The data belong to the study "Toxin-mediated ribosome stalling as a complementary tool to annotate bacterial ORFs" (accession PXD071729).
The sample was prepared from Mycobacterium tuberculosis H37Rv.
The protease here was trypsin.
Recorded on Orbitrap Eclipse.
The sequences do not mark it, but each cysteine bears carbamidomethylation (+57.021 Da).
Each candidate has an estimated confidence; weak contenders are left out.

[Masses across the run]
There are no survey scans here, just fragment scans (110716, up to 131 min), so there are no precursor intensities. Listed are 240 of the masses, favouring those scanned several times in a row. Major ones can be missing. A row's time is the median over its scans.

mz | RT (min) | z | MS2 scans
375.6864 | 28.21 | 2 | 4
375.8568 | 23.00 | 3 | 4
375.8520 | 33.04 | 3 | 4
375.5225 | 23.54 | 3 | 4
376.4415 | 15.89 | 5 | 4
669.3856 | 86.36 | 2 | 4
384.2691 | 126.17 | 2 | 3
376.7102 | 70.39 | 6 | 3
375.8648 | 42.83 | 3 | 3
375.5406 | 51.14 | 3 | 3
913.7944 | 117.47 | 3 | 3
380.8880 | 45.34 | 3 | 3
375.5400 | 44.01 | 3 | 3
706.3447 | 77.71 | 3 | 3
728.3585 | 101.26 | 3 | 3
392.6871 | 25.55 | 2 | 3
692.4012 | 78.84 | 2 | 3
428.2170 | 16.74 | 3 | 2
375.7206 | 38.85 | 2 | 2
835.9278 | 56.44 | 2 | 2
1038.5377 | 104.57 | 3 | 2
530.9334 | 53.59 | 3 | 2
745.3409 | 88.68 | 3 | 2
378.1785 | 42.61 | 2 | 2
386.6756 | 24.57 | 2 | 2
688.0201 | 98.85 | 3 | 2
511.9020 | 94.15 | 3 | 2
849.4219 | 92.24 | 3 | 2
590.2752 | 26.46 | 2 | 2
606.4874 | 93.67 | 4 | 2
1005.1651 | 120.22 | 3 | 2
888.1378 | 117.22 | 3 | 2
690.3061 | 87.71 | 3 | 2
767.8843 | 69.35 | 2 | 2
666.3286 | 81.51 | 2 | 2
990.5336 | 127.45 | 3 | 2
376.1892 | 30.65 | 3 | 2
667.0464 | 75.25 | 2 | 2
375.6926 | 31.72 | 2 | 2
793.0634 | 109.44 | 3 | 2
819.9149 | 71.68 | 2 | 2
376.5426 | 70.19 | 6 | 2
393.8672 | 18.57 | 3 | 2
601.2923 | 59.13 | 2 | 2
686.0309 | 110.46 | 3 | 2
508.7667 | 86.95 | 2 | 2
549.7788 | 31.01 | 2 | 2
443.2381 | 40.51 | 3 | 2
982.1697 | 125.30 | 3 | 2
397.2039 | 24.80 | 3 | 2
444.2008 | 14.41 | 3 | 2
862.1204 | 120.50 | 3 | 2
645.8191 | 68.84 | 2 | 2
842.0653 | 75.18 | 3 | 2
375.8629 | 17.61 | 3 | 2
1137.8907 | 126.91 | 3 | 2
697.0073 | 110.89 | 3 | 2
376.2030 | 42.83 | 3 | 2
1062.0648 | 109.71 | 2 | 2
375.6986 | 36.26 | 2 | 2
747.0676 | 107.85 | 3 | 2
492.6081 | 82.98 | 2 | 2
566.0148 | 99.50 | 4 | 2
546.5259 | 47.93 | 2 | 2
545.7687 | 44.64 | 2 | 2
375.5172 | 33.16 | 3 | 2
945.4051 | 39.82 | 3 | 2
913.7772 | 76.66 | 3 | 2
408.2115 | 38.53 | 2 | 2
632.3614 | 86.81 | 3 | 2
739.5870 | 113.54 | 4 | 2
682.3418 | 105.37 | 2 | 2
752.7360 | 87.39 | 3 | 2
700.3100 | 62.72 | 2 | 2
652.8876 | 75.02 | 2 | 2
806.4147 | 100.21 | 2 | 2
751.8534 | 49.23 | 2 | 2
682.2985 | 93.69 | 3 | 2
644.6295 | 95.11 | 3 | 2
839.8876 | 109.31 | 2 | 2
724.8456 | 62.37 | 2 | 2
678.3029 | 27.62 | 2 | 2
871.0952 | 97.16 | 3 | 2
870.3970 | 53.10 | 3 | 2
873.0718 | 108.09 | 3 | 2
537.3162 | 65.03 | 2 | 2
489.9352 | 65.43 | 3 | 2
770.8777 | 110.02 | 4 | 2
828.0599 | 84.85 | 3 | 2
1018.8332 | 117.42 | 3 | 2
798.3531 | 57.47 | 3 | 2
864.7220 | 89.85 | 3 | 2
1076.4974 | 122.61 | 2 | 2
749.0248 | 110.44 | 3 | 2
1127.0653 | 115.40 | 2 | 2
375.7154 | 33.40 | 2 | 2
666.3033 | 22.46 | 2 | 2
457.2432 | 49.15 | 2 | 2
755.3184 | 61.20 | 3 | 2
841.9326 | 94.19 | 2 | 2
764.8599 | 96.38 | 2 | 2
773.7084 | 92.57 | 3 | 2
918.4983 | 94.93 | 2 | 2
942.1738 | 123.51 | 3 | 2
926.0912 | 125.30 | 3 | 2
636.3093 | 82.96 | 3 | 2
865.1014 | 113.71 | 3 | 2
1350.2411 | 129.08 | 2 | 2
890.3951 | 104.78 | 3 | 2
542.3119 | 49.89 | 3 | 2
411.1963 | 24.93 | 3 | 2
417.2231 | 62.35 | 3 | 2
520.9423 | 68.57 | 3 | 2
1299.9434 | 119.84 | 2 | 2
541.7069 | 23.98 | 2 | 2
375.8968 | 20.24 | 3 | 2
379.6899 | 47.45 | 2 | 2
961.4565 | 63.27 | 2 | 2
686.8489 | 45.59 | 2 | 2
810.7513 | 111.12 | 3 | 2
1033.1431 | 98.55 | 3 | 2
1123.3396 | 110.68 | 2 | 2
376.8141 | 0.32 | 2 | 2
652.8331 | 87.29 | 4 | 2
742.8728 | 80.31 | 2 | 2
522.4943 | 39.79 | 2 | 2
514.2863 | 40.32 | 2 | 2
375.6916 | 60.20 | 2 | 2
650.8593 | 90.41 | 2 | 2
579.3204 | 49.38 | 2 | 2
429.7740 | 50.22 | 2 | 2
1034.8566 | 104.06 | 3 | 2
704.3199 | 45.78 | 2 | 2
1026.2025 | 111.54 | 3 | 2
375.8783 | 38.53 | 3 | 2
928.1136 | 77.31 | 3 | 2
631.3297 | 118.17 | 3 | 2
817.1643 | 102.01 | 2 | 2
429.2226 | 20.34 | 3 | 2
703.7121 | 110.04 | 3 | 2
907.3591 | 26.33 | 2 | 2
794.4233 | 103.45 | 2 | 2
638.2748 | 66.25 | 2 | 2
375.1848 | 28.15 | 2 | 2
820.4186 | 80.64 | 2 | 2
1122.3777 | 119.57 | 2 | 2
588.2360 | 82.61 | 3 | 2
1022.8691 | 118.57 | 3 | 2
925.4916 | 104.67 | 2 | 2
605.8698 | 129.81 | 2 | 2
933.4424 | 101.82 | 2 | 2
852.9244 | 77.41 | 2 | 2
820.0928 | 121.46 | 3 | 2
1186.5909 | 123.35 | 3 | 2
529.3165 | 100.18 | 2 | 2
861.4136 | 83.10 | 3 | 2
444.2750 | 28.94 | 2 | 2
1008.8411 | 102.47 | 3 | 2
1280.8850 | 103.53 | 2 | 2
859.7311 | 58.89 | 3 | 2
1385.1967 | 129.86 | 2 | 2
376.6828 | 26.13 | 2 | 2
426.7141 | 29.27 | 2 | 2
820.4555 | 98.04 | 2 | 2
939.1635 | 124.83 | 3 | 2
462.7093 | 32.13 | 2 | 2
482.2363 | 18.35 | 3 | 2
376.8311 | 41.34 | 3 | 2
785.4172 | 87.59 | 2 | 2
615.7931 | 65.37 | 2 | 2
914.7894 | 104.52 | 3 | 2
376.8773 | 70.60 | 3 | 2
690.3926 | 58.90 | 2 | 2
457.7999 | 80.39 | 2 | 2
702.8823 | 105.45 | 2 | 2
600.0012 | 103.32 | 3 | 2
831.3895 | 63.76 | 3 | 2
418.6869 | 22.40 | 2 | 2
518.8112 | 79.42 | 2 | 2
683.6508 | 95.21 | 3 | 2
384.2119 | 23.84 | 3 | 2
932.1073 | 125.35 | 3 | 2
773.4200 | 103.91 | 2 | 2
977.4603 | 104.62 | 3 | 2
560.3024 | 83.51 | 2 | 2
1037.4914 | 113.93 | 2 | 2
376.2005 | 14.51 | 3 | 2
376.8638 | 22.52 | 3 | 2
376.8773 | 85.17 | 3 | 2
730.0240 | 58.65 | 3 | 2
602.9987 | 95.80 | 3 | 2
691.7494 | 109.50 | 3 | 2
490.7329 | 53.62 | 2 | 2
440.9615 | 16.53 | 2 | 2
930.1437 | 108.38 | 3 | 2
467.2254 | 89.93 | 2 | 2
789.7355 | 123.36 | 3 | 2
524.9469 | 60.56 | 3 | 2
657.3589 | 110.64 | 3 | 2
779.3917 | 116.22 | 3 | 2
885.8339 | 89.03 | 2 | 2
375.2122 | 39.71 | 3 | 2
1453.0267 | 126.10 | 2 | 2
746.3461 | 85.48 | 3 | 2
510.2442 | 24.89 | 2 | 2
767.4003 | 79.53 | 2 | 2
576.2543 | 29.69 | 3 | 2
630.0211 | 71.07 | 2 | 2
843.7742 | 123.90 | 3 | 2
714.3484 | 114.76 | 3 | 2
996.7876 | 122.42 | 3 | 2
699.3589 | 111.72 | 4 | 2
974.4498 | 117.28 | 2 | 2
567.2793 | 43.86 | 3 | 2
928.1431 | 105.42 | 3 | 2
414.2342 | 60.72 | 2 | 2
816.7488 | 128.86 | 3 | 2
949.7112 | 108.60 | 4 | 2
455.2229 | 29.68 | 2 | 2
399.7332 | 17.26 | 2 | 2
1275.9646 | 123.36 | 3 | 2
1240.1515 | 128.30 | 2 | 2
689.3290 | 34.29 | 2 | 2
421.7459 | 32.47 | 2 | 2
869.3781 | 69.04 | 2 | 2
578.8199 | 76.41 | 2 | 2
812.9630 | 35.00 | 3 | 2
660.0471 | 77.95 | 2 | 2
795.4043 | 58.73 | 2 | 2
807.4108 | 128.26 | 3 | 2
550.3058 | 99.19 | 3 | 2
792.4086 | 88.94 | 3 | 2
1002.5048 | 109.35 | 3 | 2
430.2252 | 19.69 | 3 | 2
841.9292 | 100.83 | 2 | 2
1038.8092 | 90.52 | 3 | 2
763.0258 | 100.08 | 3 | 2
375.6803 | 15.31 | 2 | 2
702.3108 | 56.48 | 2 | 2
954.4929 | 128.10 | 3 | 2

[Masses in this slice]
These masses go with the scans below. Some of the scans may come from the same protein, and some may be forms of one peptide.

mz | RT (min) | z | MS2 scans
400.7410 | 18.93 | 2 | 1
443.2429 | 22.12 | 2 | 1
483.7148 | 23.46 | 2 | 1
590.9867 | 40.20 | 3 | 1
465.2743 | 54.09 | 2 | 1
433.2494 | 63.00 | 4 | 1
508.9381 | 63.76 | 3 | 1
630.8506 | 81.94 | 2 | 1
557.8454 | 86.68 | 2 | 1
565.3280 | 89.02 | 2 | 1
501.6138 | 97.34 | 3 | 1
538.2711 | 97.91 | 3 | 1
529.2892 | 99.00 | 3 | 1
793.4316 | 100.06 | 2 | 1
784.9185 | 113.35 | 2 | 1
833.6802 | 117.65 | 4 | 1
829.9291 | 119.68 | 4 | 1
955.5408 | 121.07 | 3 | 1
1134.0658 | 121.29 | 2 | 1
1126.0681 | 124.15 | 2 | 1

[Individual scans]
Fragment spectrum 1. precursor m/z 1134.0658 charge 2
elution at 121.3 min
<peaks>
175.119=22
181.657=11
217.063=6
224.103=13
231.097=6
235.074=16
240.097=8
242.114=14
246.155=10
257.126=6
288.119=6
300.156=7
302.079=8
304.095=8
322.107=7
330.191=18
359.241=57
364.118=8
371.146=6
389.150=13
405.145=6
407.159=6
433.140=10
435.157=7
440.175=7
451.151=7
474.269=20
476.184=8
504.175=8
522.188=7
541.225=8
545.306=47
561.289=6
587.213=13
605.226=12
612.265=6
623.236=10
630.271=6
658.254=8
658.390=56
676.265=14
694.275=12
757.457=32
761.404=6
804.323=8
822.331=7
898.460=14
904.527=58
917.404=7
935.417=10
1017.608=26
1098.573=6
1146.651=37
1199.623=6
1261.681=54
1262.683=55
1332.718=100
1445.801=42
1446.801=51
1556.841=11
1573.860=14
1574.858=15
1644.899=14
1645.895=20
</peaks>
Fragment ions:
ion	m/z
y1+	175.119
int. SM(ox)-H2O	217.063
int. SM(ox)	235.074
b3-H2O+	242.114
y2+	246.155
int. SEA	288.119
int. LAD	300.156
int. SM(ox)S-H2O	304.095
int. SM(ox)S	322.107
y3+	359.241
int. M(ox)SE	364.118
b4-H2O+	389.150
b4+	407.159
int. M(ox)SEA	435.157
int. SM(ox)SE	451.151
y4+	474.269
b5-H2O+	476.184
y5+	545.306
b6-H2O+	605.226
b6+	623.236
b7-CH4SO+	630.271
y6+	658.390
b7-H2O+	676.265
b7+	694.275
y7+	757.457
b8-H2O+	804.323
b8+	822.331
y8+	904.527
b9-H2O+	917.404
b9+	935.417
y9+	1017.608
y10+	1146.651
y11+	1261.681
y11+ 13C	1262.683
y12+	1332.718
y13+	1445.801
y13+ 13C	1446.801
y14-NH3+	1556.841
y14+	1573.860
y14+ 13C	1574.858
y15+	1644.899
y15+ 13C	1645.895
Peptide: ATSM(ox)SEAQLADEIFVIADLAR, probability 0.99

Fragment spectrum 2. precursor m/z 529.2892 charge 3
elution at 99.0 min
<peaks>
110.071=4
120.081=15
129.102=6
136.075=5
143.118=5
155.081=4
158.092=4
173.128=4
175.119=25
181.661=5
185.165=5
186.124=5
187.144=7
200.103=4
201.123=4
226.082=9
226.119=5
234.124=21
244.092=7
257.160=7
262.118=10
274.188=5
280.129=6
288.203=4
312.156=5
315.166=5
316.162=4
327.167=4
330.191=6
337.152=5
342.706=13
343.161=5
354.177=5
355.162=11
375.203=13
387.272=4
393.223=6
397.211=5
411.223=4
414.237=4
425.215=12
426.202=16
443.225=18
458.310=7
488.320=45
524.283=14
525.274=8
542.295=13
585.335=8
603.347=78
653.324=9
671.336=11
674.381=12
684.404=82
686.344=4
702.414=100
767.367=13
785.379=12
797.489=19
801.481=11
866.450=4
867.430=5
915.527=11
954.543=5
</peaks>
Fragment ions:
ion	m/z
y1-NH3+	158.092
y1+	175.119
b2+	200.103
int. EN-H2O	226.082
int. EN	244.092
y2-NH3+	257.160
y2+	274.188
int. ATAA	315.166
y6-H2O++	342.706
int. VEN	343.161
b4-H2O+	354.177
b4-NH3+	355.162
y3+	387.272
b5-H2O+	425.215
b5-NH3+	426.202
b5+	443.225
y4+	488.320
b6-H2O+	524.283
b6+	542.295
y5-H2O+	585.335
y5+	603.347
b7-H2O+	653.324
b7+	671.336
y6-H2O+	684.404
y6+	702.414
b8-H2O+	767.367
b8+	785.379
y7+	801.481
y8+	915.527
Peptide: QATAAVENVVDTIVR, probability 0.99

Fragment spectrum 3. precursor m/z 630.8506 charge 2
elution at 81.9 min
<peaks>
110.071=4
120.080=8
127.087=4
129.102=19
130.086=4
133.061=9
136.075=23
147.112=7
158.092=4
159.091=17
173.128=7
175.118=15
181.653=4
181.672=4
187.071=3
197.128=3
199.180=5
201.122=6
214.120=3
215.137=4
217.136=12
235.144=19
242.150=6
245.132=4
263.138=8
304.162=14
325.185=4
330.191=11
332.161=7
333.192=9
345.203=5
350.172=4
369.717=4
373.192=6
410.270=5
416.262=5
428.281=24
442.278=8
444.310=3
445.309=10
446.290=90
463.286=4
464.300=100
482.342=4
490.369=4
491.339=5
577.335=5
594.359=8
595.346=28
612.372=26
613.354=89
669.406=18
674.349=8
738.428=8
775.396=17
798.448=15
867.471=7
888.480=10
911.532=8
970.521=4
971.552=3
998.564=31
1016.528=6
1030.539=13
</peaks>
Fragment ions:
ion	m/z
imm Y	136.075
y1-NH3+	158.092
y1+	175.118
a2+	235.144
b2-H2O+	245.132
b2+	263.138
int. GGLP	325.185
b3-H2O+	332.161
b3+	350.172
y4+	442.278
y7+	669.406
y8+	798.448
y9+	911.532
y10+	998.564
Peptide: YVSLEGGLPAVR, probability 0.99

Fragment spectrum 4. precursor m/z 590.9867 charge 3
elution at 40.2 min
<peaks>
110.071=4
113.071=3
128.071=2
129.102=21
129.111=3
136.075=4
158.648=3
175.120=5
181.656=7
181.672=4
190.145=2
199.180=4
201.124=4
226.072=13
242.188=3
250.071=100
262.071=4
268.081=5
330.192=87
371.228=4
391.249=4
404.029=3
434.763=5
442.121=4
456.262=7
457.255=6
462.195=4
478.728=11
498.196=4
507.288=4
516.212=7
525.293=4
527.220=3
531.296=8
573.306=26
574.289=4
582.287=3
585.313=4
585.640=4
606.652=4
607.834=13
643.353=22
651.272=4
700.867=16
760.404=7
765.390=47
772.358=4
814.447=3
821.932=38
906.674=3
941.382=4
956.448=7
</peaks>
Fragment ions:
ion	m/z
y1+	175.120
b2+	242.188
b3+	371.228
y6-H2O+	574.289
prec-NH3+++	585.313
y13++	607.834
y14++	643.353
y15++	700.867
y8+	760.404
y16++	765.390
y17++	821.932
Peptide: KLEDAGAVARPASVSSGR, probability 0.90

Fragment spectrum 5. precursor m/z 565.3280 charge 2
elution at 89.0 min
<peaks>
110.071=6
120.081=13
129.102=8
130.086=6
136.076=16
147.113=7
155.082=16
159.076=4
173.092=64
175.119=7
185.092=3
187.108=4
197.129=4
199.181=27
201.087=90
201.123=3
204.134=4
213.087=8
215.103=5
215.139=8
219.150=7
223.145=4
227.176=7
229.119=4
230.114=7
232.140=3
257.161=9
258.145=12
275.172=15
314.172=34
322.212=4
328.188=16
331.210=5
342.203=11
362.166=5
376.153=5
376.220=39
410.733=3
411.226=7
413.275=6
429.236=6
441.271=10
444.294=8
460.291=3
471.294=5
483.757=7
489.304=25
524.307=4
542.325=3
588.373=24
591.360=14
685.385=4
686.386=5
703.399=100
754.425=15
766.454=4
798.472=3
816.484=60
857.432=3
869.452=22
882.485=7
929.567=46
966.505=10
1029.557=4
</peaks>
Fragment ions:
ion	m/z
y1-H2O+	129.102
y1-NH3+	130.086
y1+	147.113
a2+	173.092
int. DV-CO	187.108
int. LT-H2O	197.129
int. LI-CO	199.181
b2+	201.087
int. ID-CO	201.123
int. DV	215.103
int. LT	215.139
int. LI	227.176
int. ID	229.119
int. TQ	230.114
y2-H2O+	257.161
y2-NH3+	258.145
y2+	275.172
b3+	314.172
int. IDV	328.188
int. LID	342.203
y3+	376.220
int. DVLT	429.236
int. LIDV	441.271
y4-H2O+	471.294
y4+	489.304
y5+	588.373
y6-H2O+	685.385
y6+	703.399
y7-H2O+	798.472
y7+	816.484
y8+	929.567
Peptide: AELIDVLTQK, probability 0.99
Likely interfering peptide: YPDYFIVGR (2+, m/z 565.29): y1+ 175.119, y2+ 232.140, y3+ 331.210, b3+ 376.153, y4+ 444.294, y5+ 591.360, y6+ 754.425, y7+ 869.452, y8+ 966.505

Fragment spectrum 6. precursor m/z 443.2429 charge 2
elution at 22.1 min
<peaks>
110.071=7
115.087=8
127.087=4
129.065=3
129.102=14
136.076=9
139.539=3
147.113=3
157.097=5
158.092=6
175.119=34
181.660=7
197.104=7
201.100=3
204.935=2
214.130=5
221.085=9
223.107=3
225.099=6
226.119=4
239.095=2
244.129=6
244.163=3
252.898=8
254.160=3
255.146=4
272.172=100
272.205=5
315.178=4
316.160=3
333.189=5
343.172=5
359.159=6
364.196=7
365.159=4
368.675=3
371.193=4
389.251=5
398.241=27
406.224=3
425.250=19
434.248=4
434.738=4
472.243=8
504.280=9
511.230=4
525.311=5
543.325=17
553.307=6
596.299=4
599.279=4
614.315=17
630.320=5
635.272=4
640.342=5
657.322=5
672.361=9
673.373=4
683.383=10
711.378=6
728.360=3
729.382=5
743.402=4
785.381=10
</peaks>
Fragment ions:
ion	m/z
a2+	115.087
y1-NH3+	158.092
y1+	175.119
y2-H2O+	254.160
y2-NH3+	255.146
y2+	272.172
int. DKD	359.159
b4+	371.193
int. LDKD	472.243
b6-H2O+	596.299
b6+	614.315
y5+	630.320
y6+	743.402
Peptide: AALDKDPR, probability 0.99
Likely interfering peptide: GREPISAR (2+, m/z 443.25): b2+ 214.130, y3+ 333.189, b3+ 343.172, y5+ 543.325, b5+ 553.307, b6+ 640.342, b7+ 711.378

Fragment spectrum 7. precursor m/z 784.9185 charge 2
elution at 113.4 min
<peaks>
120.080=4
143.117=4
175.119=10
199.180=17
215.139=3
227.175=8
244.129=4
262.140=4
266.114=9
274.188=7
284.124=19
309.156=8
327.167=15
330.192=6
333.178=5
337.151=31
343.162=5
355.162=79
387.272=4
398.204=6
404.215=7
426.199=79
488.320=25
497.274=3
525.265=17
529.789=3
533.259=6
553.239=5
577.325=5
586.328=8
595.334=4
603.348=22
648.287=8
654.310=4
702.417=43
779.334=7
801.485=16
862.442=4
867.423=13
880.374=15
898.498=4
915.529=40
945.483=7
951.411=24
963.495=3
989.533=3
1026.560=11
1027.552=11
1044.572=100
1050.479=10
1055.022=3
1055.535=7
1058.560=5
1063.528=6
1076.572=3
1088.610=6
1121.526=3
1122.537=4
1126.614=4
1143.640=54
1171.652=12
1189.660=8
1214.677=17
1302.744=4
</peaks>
Compared with scan 2, the neutral mass is about 17.02 Da lighter. Shared peaks include scan 2's y1+, y2+, y3+, y4+, y5+, y6+, y7+ and y8+. Moved by the same mass: that scan's b5+ to 426.199, b6+ to 525.265, b7+ to 654.310.
Fragment ions:
ion	m/z
y1+	175.119
int. TI	215.139
int. ATA	244.129
b3-H2O+	266.114
y2+	274.188
b3+	284.124
a4+	327.167
b4-H2O+	337.151
int. VEN	343.162
b4+	355.162
y3+	387.272
a5+	398.204
b5+	426.199
y4+	488.320
a6+	497.274
b6+	525.265
y5+	603.348
b7+	654.310
y6+	702.417
y7+	801.485
b9+	867.423
y8-NH3+	898.498
y8+	915.529
y9-H2O+	1026.560
y9-NH3+	1027.552
y9+	1044.572
y10-NH3+	1126.614
y10+	1143.640
y11+	1214.677
Peptide: (pyro)-QATAAVENVVDTIVR, probability 0.99
Likely interfering peptide: ILTEANHPLVTLVATMDEAADK (3+, m/z 784.74): b2+ 227.175, y2+ 262.140, y3+ 333.178, y4+ 404.215, y5+ 533.259, y6+ 648.287, y8+ 880.374, y9+ 951.411, y10+ 1050.479, b10+ 1088.610, b11+ 1189.660, b12+ 1302.744

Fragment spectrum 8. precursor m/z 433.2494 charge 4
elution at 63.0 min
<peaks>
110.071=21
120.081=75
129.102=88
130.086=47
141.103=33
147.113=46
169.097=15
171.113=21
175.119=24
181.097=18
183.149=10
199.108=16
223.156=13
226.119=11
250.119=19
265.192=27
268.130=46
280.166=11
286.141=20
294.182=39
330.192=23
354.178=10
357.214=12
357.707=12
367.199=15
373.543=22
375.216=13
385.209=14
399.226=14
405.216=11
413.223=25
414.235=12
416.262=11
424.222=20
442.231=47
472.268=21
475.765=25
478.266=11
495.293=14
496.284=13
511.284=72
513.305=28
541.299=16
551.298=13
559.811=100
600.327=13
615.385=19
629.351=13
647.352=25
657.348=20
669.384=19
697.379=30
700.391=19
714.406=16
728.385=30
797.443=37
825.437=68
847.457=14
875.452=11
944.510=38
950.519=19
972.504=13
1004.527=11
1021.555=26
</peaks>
Fragment ions:
ion	m/z
imm F	120.081
y1-H2O+	129.102
y1-NH3+	130.086
y1+	147.113
int. PGA	226.119
int. PTS-H2O	268.130
int. PTS	286.141
y2+	294.182
int. PGAQ	354.178
y10+++	373.543
int. AFR	375.216
int. PTSV	385.209
y3-NH3+	405.216
int. KPTS	414.235
int. PAFR	472.268
y8++	475.765
b5-H2O+	495.293
y9++	511.284
b5+	513.305
y10-NH3++	551.298
y10++	559.811
y6+	647.352
y8+	950.519
y9-NH3+	1004.527
y9+	1021.555
Peptide: VKPTSVPAFRPGAQFK, probability 0.90

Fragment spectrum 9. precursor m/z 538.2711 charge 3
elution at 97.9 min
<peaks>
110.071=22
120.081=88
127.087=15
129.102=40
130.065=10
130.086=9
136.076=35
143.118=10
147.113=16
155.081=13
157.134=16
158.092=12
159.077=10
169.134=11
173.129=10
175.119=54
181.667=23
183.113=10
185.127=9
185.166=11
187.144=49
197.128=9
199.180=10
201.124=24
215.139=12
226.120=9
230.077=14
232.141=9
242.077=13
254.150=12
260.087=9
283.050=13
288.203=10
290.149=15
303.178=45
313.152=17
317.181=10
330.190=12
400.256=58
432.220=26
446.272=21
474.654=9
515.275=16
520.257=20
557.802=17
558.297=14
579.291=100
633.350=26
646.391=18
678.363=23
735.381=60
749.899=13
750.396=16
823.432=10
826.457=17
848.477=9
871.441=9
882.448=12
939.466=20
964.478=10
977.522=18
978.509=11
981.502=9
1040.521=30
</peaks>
Fragment ions:
ion	m/z
imm F	120.081
y1-NH3+	158.092
y1+	175.119
b3-H2O+	242.077
b3+	260.087
y4++	290.149
y2+	303.178
y3+	432.220
y4+	579.291
y5+	678.363
y6+	735.381
y7+	882.448
y8+	939.466
y9+	1040.521
Peptide: GDSVTITGFGVFEQR, probability 0.99

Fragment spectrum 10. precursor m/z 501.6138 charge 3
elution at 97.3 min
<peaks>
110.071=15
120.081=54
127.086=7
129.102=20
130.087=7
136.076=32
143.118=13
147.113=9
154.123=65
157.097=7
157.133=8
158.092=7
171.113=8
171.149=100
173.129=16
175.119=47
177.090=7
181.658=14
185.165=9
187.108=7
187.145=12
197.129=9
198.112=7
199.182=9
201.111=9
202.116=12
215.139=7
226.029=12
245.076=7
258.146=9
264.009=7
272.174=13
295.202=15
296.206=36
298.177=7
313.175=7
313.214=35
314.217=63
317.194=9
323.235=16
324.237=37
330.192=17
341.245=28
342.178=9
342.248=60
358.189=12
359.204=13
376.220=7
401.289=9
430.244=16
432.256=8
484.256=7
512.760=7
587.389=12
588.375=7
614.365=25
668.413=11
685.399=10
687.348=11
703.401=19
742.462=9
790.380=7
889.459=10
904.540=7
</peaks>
Compared with scan 5, this peptide measures about 373.18 Da heavier. The peaks in common include that scan's y1+, y3+, y5+ and y6+. Shifted by that mass: that scan's b3+ to 687.348 (b6+ here).
Fragment ions:
ion	m/z
y1-H2O+	129.102
y1-NH3+	130.087
y1+	147.113
y2-NH3+	258.146
y3+	376.220
y5+	588.375
y6-H2O+	685.399
b6+	687.348
y6+	703.401
Peptide: MNKAELIDVLTQK, probability 0.90

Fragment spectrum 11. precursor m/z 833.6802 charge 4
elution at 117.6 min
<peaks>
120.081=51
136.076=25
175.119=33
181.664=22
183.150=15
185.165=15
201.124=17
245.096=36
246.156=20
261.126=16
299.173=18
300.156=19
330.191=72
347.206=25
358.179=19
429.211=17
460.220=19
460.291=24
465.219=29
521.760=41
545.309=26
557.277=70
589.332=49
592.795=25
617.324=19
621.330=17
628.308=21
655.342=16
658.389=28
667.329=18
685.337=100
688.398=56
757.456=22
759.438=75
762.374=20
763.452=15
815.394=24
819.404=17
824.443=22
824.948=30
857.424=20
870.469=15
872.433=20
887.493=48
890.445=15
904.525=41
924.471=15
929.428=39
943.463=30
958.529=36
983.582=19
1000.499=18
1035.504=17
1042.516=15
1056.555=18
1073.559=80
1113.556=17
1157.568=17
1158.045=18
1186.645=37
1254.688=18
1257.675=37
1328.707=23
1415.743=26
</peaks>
Fragment ions:
ion	m/z
imm F	120.081
y1+	175.119
y2+	246.156
y5+	545.309
y6+	658.389
y7+	757.456
y8-NH3+	887.493
y8+	904.525
b17++	943.463
b19++	1035.504
Peptide: IQHVELTDKATSM(ox)SEAQLADEIFVIADLAR isolated at M+1, probability 0.90

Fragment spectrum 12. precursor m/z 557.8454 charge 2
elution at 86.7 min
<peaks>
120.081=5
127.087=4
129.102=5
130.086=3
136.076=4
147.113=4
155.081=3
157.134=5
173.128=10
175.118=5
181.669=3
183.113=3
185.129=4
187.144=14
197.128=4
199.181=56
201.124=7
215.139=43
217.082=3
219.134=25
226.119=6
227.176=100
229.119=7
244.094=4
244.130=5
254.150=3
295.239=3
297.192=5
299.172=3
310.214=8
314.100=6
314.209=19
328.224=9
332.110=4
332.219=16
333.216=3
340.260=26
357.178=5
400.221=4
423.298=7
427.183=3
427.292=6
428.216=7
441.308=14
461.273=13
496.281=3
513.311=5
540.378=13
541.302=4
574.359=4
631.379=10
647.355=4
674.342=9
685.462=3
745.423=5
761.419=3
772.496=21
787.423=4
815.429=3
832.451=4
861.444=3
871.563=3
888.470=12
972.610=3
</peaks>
Fragment ions:
ion	m/z
y1-H2O+	129.102
y1-NH3+	130.086
y1+	147.113
b3-H2O+	226.119
b3+	244.130
y6+	685.462
y7+	772.496
y8+	871.563
y9+	972.610
Peptide: AATVSALQILK, probability 0.90
Likely interfering peptide: LANEILDASNGLGASVK (3+, m/z 557.97): b2+ 185.129, b3+ 299.172, y3+ 333.216, b4+ 428.216, y5+ 461.273, b5+ 541.302, y6+ 574.359, y7+ 631.379, y8+ 745.423, y9+ 832.451

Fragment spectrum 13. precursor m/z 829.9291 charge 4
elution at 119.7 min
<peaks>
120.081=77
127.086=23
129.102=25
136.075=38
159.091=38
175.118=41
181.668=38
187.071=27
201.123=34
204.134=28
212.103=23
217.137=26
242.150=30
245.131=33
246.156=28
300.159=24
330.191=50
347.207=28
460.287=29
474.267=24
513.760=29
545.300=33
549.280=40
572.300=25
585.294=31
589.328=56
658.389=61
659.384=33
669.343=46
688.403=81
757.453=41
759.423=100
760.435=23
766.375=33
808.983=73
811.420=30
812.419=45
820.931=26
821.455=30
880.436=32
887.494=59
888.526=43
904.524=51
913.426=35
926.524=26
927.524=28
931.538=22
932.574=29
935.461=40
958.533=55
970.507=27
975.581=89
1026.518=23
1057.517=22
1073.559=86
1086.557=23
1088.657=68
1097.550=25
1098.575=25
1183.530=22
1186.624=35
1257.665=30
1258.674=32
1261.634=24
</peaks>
Fragment ions:
ion	m/z
imm F	120.081
y1+	175.118
b2+	242.150
y2+	246.156
y4+	474.267
y5+	545.300
y6+	658.389
y7+	757.453
b7+	821.455
y8-NH3+	887.494
y8+	904.524
b17++	935.461
Peptide: IQHVELTDKATSMSEAQLADEIFVIADLAR isolated at M+2, probability 0.90

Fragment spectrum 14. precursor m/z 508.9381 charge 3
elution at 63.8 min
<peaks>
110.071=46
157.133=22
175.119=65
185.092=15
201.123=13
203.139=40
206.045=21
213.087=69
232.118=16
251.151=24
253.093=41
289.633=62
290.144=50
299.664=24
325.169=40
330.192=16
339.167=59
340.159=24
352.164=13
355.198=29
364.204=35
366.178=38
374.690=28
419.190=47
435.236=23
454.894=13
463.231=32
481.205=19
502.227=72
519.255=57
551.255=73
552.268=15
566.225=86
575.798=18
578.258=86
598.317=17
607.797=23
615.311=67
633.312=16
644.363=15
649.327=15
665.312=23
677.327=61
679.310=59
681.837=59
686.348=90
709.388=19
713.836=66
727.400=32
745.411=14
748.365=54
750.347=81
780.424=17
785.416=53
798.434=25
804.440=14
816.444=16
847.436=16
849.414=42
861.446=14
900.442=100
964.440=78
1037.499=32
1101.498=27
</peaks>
Fragment ions:
ion	m/z
imm H	110.071
y1+	175.119
b10++	519.255
y7+	804.440
b10+	1037.499
Peptide: HASVTPQAMNTVLR, probability 0.60; other, probability 0.40
Likely interfering peptide: VPDIHDVALM(ox)EDR (3+, m/z 509.25): y2+ 290.144, y3+ 419.190, y4+ 566.225, b6+ 677.327, y5+ 679.310, y6+ 750.347, b8+ 847.436, y7+ 849.414, y8+ 964.440, y9+ 1101.498

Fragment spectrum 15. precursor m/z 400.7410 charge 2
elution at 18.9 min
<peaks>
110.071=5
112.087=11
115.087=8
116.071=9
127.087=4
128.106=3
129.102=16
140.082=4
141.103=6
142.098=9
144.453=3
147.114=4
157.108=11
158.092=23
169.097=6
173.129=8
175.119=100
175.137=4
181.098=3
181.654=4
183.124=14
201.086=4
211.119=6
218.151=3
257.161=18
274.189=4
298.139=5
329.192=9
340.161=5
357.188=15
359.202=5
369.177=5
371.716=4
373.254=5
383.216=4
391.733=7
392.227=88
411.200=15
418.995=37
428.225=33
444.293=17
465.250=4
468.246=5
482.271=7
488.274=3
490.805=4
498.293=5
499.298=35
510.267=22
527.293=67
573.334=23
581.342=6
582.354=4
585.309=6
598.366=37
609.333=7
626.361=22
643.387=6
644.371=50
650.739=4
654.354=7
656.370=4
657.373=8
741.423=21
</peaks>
Fragment ions:
ion	m/z
imm R-NH3	112.087
y1-H2O+	157.108
y1-NH3+	158.092
y1+	175.119
int. AE	201.086
b2-NH3+	211.119
y2-NH3+	257.161
y2+	274.189
a3+	329.192
b3-NH3+	340.161
b3+	357.188
y3+	373.254
prec-H2O++	391.733
prec-NH3++	392.227
b4-NH3+	411.200
b4+	428.225
y4+	444.293
a5+	499.298
b5-NH3+	510.267
b5+	527.293
y5+	573.334
a6+	598.366
b6-NH3+	609.333
b6+	626.361
y6+	644.371
Peptide: RAEAVVR, probability 0.99

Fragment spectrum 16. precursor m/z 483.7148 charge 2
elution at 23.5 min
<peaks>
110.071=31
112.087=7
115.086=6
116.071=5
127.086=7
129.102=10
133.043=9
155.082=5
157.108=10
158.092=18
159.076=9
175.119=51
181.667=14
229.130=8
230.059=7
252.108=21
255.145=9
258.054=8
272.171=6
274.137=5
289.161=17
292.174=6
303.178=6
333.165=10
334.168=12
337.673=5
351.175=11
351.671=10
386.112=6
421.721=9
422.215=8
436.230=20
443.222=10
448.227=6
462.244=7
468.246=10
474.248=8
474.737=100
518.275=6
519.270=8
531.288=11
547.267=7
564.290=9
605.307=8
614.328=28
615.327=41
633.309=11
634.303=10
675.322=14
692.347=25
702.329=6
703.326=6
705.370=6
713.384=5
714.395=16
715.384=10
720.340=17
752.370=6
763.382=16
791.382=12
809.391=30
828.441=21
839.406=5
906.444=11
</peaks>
Fragment ions:
ion	m/z
imm R-NH3	112.087
a1+	133.043
y1-H2O+	157.108
y1-NH3+	158.092
y1+	175.119
b2-NH3+	258.054
y5-NH3++	274.137
y3+	289.161
b3-NH3+	386.112
y4+	436.230
y5-NH3+	547.267
y5+	564.290
y6-NH3+	675.322
y6+	692.347
Peptide: CNQQFGGR, probability 0.99
Likely interfering peptide: RGFSANSAR (2+, m/z 483.25): b4+ 448.227, b5+ 519.270, b6+ 633.309, b7+ 720.340, y7+ 752.370, b8+ 791.382, y8+ 809.391

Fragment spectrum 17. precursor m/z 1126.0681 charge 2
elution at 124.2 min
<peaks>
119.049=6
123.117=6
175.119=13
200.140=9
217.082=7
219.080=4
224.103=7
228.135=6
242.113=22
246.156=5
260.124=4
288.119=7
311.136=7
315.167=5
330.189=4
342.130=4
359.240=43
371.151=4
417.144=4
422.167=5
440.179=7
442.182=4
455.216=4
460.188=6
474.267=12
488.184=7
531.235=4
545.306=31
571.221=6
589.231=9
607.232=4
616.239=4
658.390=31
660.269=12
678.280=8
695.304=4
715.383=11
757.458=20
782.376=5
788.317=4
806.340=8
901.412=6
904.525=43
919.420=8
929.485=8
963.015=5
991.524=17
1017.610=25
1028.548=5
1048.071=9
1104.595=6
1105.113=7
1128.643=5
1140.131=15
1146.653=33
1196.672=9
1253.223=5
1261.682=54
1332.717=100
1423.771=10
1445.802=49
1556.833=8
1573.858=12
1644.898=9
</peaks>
Against scan 1, the neutral mass is about 16.00 Da lighter. Recurring here: scan 1's y8+, y9+, y10+, y11+, y12+, y13+, y14+ and y15+. Shifted by that mass: scan 1's b7+ to 678.280, b8+ to 806.340, b9+ to 919.420.
Fragment ions:
ion	m/z
y1+	175.119
int. SE	217.082
int. SM	219.080
b3-H2O+	242.113
y2+	246.156
b3+	260.124
int. SEA	288.119
y3+	359.240
b5-H2O+	460.188
y4+	474.267
y5+	545.306
b6-H2O+	589.231
y6+	658.390
b7-H2O+	660.269
b7+	678.280
y7+	757.458
b8+	806.340
b9-H2O+	901.412
y8+	904.525
b9+	919.420
y9+	1017.610
y10-H2O+	1128.643
y10+	1146.653
y11+	1261.682
y12+	1332.717
y13+	1445.802
y14-NH3+	1556.833
y14+	1573.858
y15+	1644.898
Peptide: ATSMSEAQLADEIFVIADLAR, probability 0.99

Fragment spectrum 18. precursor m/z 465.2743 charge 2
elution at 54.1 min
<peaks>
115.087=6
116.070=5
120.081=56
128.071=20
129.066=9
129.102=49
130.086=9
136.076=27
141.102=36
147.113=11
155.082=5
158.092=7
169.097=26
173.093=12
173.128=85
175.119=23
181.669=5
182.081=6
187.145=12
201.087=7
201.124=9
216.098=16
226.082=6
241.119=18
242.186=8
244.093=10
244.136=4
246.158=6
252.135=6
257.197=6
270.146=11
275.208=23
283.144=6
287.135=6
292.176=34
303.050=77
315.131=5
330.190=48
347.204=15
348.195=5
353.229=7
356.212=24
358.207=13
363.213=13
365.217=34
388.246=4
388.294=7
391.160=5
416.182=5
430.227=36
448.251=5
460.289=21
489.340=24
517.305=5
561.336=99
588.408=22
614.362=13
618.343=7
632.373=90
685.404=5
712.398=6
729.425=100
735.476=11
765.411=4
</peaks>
Fragment ions:
ion	m/z
int. PA-CO	141.102
int. AT-H2O	155.082
y1-NH3+	158.092
int. PA	169.097
int. AT	173.093
a2+	173.128
y1+	175.119
b2+	201.124
y2+	246.158
int. PAT-H2O	252.135
int. PAT	270.146
y3+	347.204
y7-H2O++	356.212
y7++	365.217
y4+	460.289
y5+	561.336
y6-H2O+	614.362
y6+	632.373
y7-NH3+	712.398
y7+	729.425
Peptide: SLPATLTAR, probability 0.99
Likely interfering peptide: TNAENEFVTIKK (3+, m/z 465.25): y1+ 147.113, b2+ 216.098, y2+ 275.208, b3+ 287.135, y3+ 388.294, y4+ 489.340, y5+ 588.408, y6+ 735.476

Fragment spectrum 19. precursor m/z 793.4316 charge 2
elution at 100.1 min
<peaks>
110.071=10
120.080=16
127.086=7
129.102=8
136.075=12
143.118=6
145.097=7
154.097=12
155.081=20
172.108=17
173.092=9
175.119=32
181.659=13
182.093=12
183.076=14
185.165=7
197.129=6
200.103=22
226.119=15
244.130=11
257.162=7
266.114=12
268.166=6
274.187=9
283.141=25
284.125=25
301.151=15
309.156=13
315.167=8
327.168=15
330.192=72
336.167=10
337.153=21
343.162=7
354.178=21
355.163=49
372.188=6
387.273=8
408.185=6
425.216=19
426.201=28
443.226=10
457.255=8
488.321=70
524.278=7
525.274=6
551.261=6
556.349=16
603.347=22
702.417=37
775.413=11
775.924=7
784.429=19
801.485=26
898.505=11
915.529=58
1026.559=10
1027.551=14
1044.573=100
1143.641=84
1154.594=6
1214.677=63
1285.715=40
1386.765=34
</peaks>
Same neutral mass as scan 2, at another charge. Shared peaks include that scan's y1+, y2+, y3+, y4+, y5+, y6+, y7+ and y8+.
Fragment ions:
ion	m/z
int. AT-CO	145.097
int. AT-H2O	155.081
a2+	172.108
int. AT	173.092
y1+	175.119
b2-H2O+	182.093
b2-NH3+	183.076
b2+	200.103
int. ATA-H2O	226.119
int. ATA	244.130
y2-NH3+	257.162
y2+	274.187
b3-H2O+	283.141
b3-NH3+	284.125
b3+	301.151
int. ATAA	315.167
int. VEN	343.162
b4-H2O+	354.178
b4-NH3+	355.163
b4+	372.188
y3+	387.273
b5-H2O+	425.216
b5-NH3+	426.201
b5+	443.226
y4+	488.321
y5+	603.347
y6+	702.417
prec-H2O++	784.429
y7+	801.485
y8-NH3+	898.505
y8+	915.529
y9-H2O+	1026.559
y9-NH3+	1027.551
y9+	1044.573
y10+	1143.641
y11+	1214.677
y12+	1285.715
y13+	1386.765
Peptide: QATAAVENVVDTIVR, probability 0.99

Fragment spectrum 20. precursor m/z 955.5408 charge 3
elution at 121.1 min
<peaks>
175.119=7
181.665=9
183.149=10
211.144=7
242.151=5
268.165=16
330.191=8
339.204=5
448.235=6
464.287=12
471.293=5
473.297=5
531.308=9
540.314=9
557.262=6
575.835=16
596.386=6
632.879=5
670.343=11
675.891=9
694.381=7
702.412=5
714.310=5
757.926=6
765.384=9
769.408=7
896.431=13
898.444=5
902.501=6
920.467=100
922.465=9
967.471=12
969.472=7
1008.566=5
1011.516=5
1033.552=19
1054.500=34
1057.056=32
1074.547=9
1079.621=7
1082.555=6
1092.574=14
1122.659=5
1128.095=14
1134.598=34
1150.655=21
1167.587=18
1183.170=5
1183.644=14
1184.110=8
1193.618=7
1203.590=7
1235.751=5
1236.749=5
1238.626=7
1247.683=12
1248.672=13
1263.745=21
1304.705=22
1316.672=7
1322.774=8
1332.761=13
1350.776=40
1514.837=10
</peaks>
Fragment ions:
ion	m/z
y1+	175.119
int. PL-CO	183.149
int. PL	211.144
int. PLG	268.165
y3+	448.235
b11-H2O++	531.308
b11++	540.314
b12++	575.835
b6+	596.386
b14++	675.891
y13++	757.926
y7+	920.467
y8+	1033.552
b11+	1079.621
a12+	1122.659
y9+	1134.598
b12+	1150.655
a13+	1235.751
a13+ 13C	1236.749
y10+	1247.683
b13+	1263.745
y11+	1304.705
a14+	1322.774
b14-H2O+	1332.761
b14+	1350.776
y13+	1514.837
Peptide: VGAVLRPEVSAALSPLGLTLPEFVCLR, probability 0.99
Likely interfering peptide: QDAAEQALAALNESDTAISAMYEQLGR (3+, m/z 956.12): b7+ 714.310, y6+ 765.384, y7+ 896.431, y8+ 967.471, y9+ 1054.500, b11+ 1082.555, y10+ 1167.587, y11+ 1238.626

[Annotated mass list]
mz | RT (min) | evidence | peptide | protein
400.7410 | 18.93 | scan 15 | RAEAVVR | Rv2887
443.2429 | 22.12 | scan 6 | AALDKDPR | menG
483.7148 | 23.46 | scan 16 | CNQQFGGR | lpqY
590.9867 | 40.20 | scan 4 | KLEDAGAVARPASVSSGR | Rv2887
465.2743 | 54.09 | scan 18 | SLPATLTAR | Rv2887
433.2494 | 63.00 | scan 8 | VKPTSVPAFRPGAQFK | hupB
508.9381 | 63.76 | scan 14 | HASVTPQAMNTVLR (uncertain) | Rv2887, if the peptide is right
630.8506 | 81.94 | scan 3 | YVSLEGGLPAVR | lpqY
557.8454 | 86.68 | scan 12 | AATVSALQILK | lpqY
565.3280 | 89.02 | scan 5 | AELIDVLTQK | hupB
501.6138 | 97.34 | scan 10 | MNKAELIDVLTQK | hupB
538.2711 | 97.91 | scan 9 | GDSVTITGFGVFEQR | hupB
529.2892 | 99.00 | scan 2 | QATAAVENVVDTIVR | hupB
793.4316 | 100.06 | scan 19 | QATAAVENVVDTIVR | hupB
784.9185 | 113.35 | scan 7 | (pyro)-QATAAVENVVDTIVR | hupB
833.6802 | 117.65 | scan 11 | IQHVELTDKATSM(ox)SEAQLADEIFVIADLAR isolated at M+1 | espH
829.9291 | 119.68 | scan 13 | IQHVELTDKATSMSEAQLADEIFVIADLAR isolated at M+2 | espH
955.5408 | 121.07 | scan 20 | VGAVLRPEVSAALSPLGLTLPEFVCLR | Rv2887
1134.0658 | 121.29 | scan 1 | ATSM(ox)SEAQLADEIFVIADLAR | espH
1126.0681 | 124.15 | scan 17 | ATSMSEAQLADEIFVIADLAR | espH

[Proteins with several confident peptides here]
- Scans 1, 11, 13 and 17: 2 peptides of ESX-1 secretion-associated protein EspH (espH, O69732). These scans cover residues 85-114 of its 183 residues.
- Scans 2, 5, 7, 8, 9, 10 and 19: 5 peptides of DNA-binding protein HupB (hupB, P9WMK7). These scans cover residues 3-15, 22-36, 41-55 and 73-88 of its 216 residues.
- Scans 3, 12 and 16: 3 peptides of Trehalose-binding lipoprotein LpqY (lpqY, P9WGU9). These scans cover residues 54-61, 231-241 and 381-392 of its 468 residues.
- Scans 4, 15, 18 and 20: 4 peptides of HTH-type transcriptional repressor Rv2887 (Rv2887, P9WME9). These scans cover residues 16-42, 72-98 and 105-111 of its 139 residues. Scan 14 may belong here too.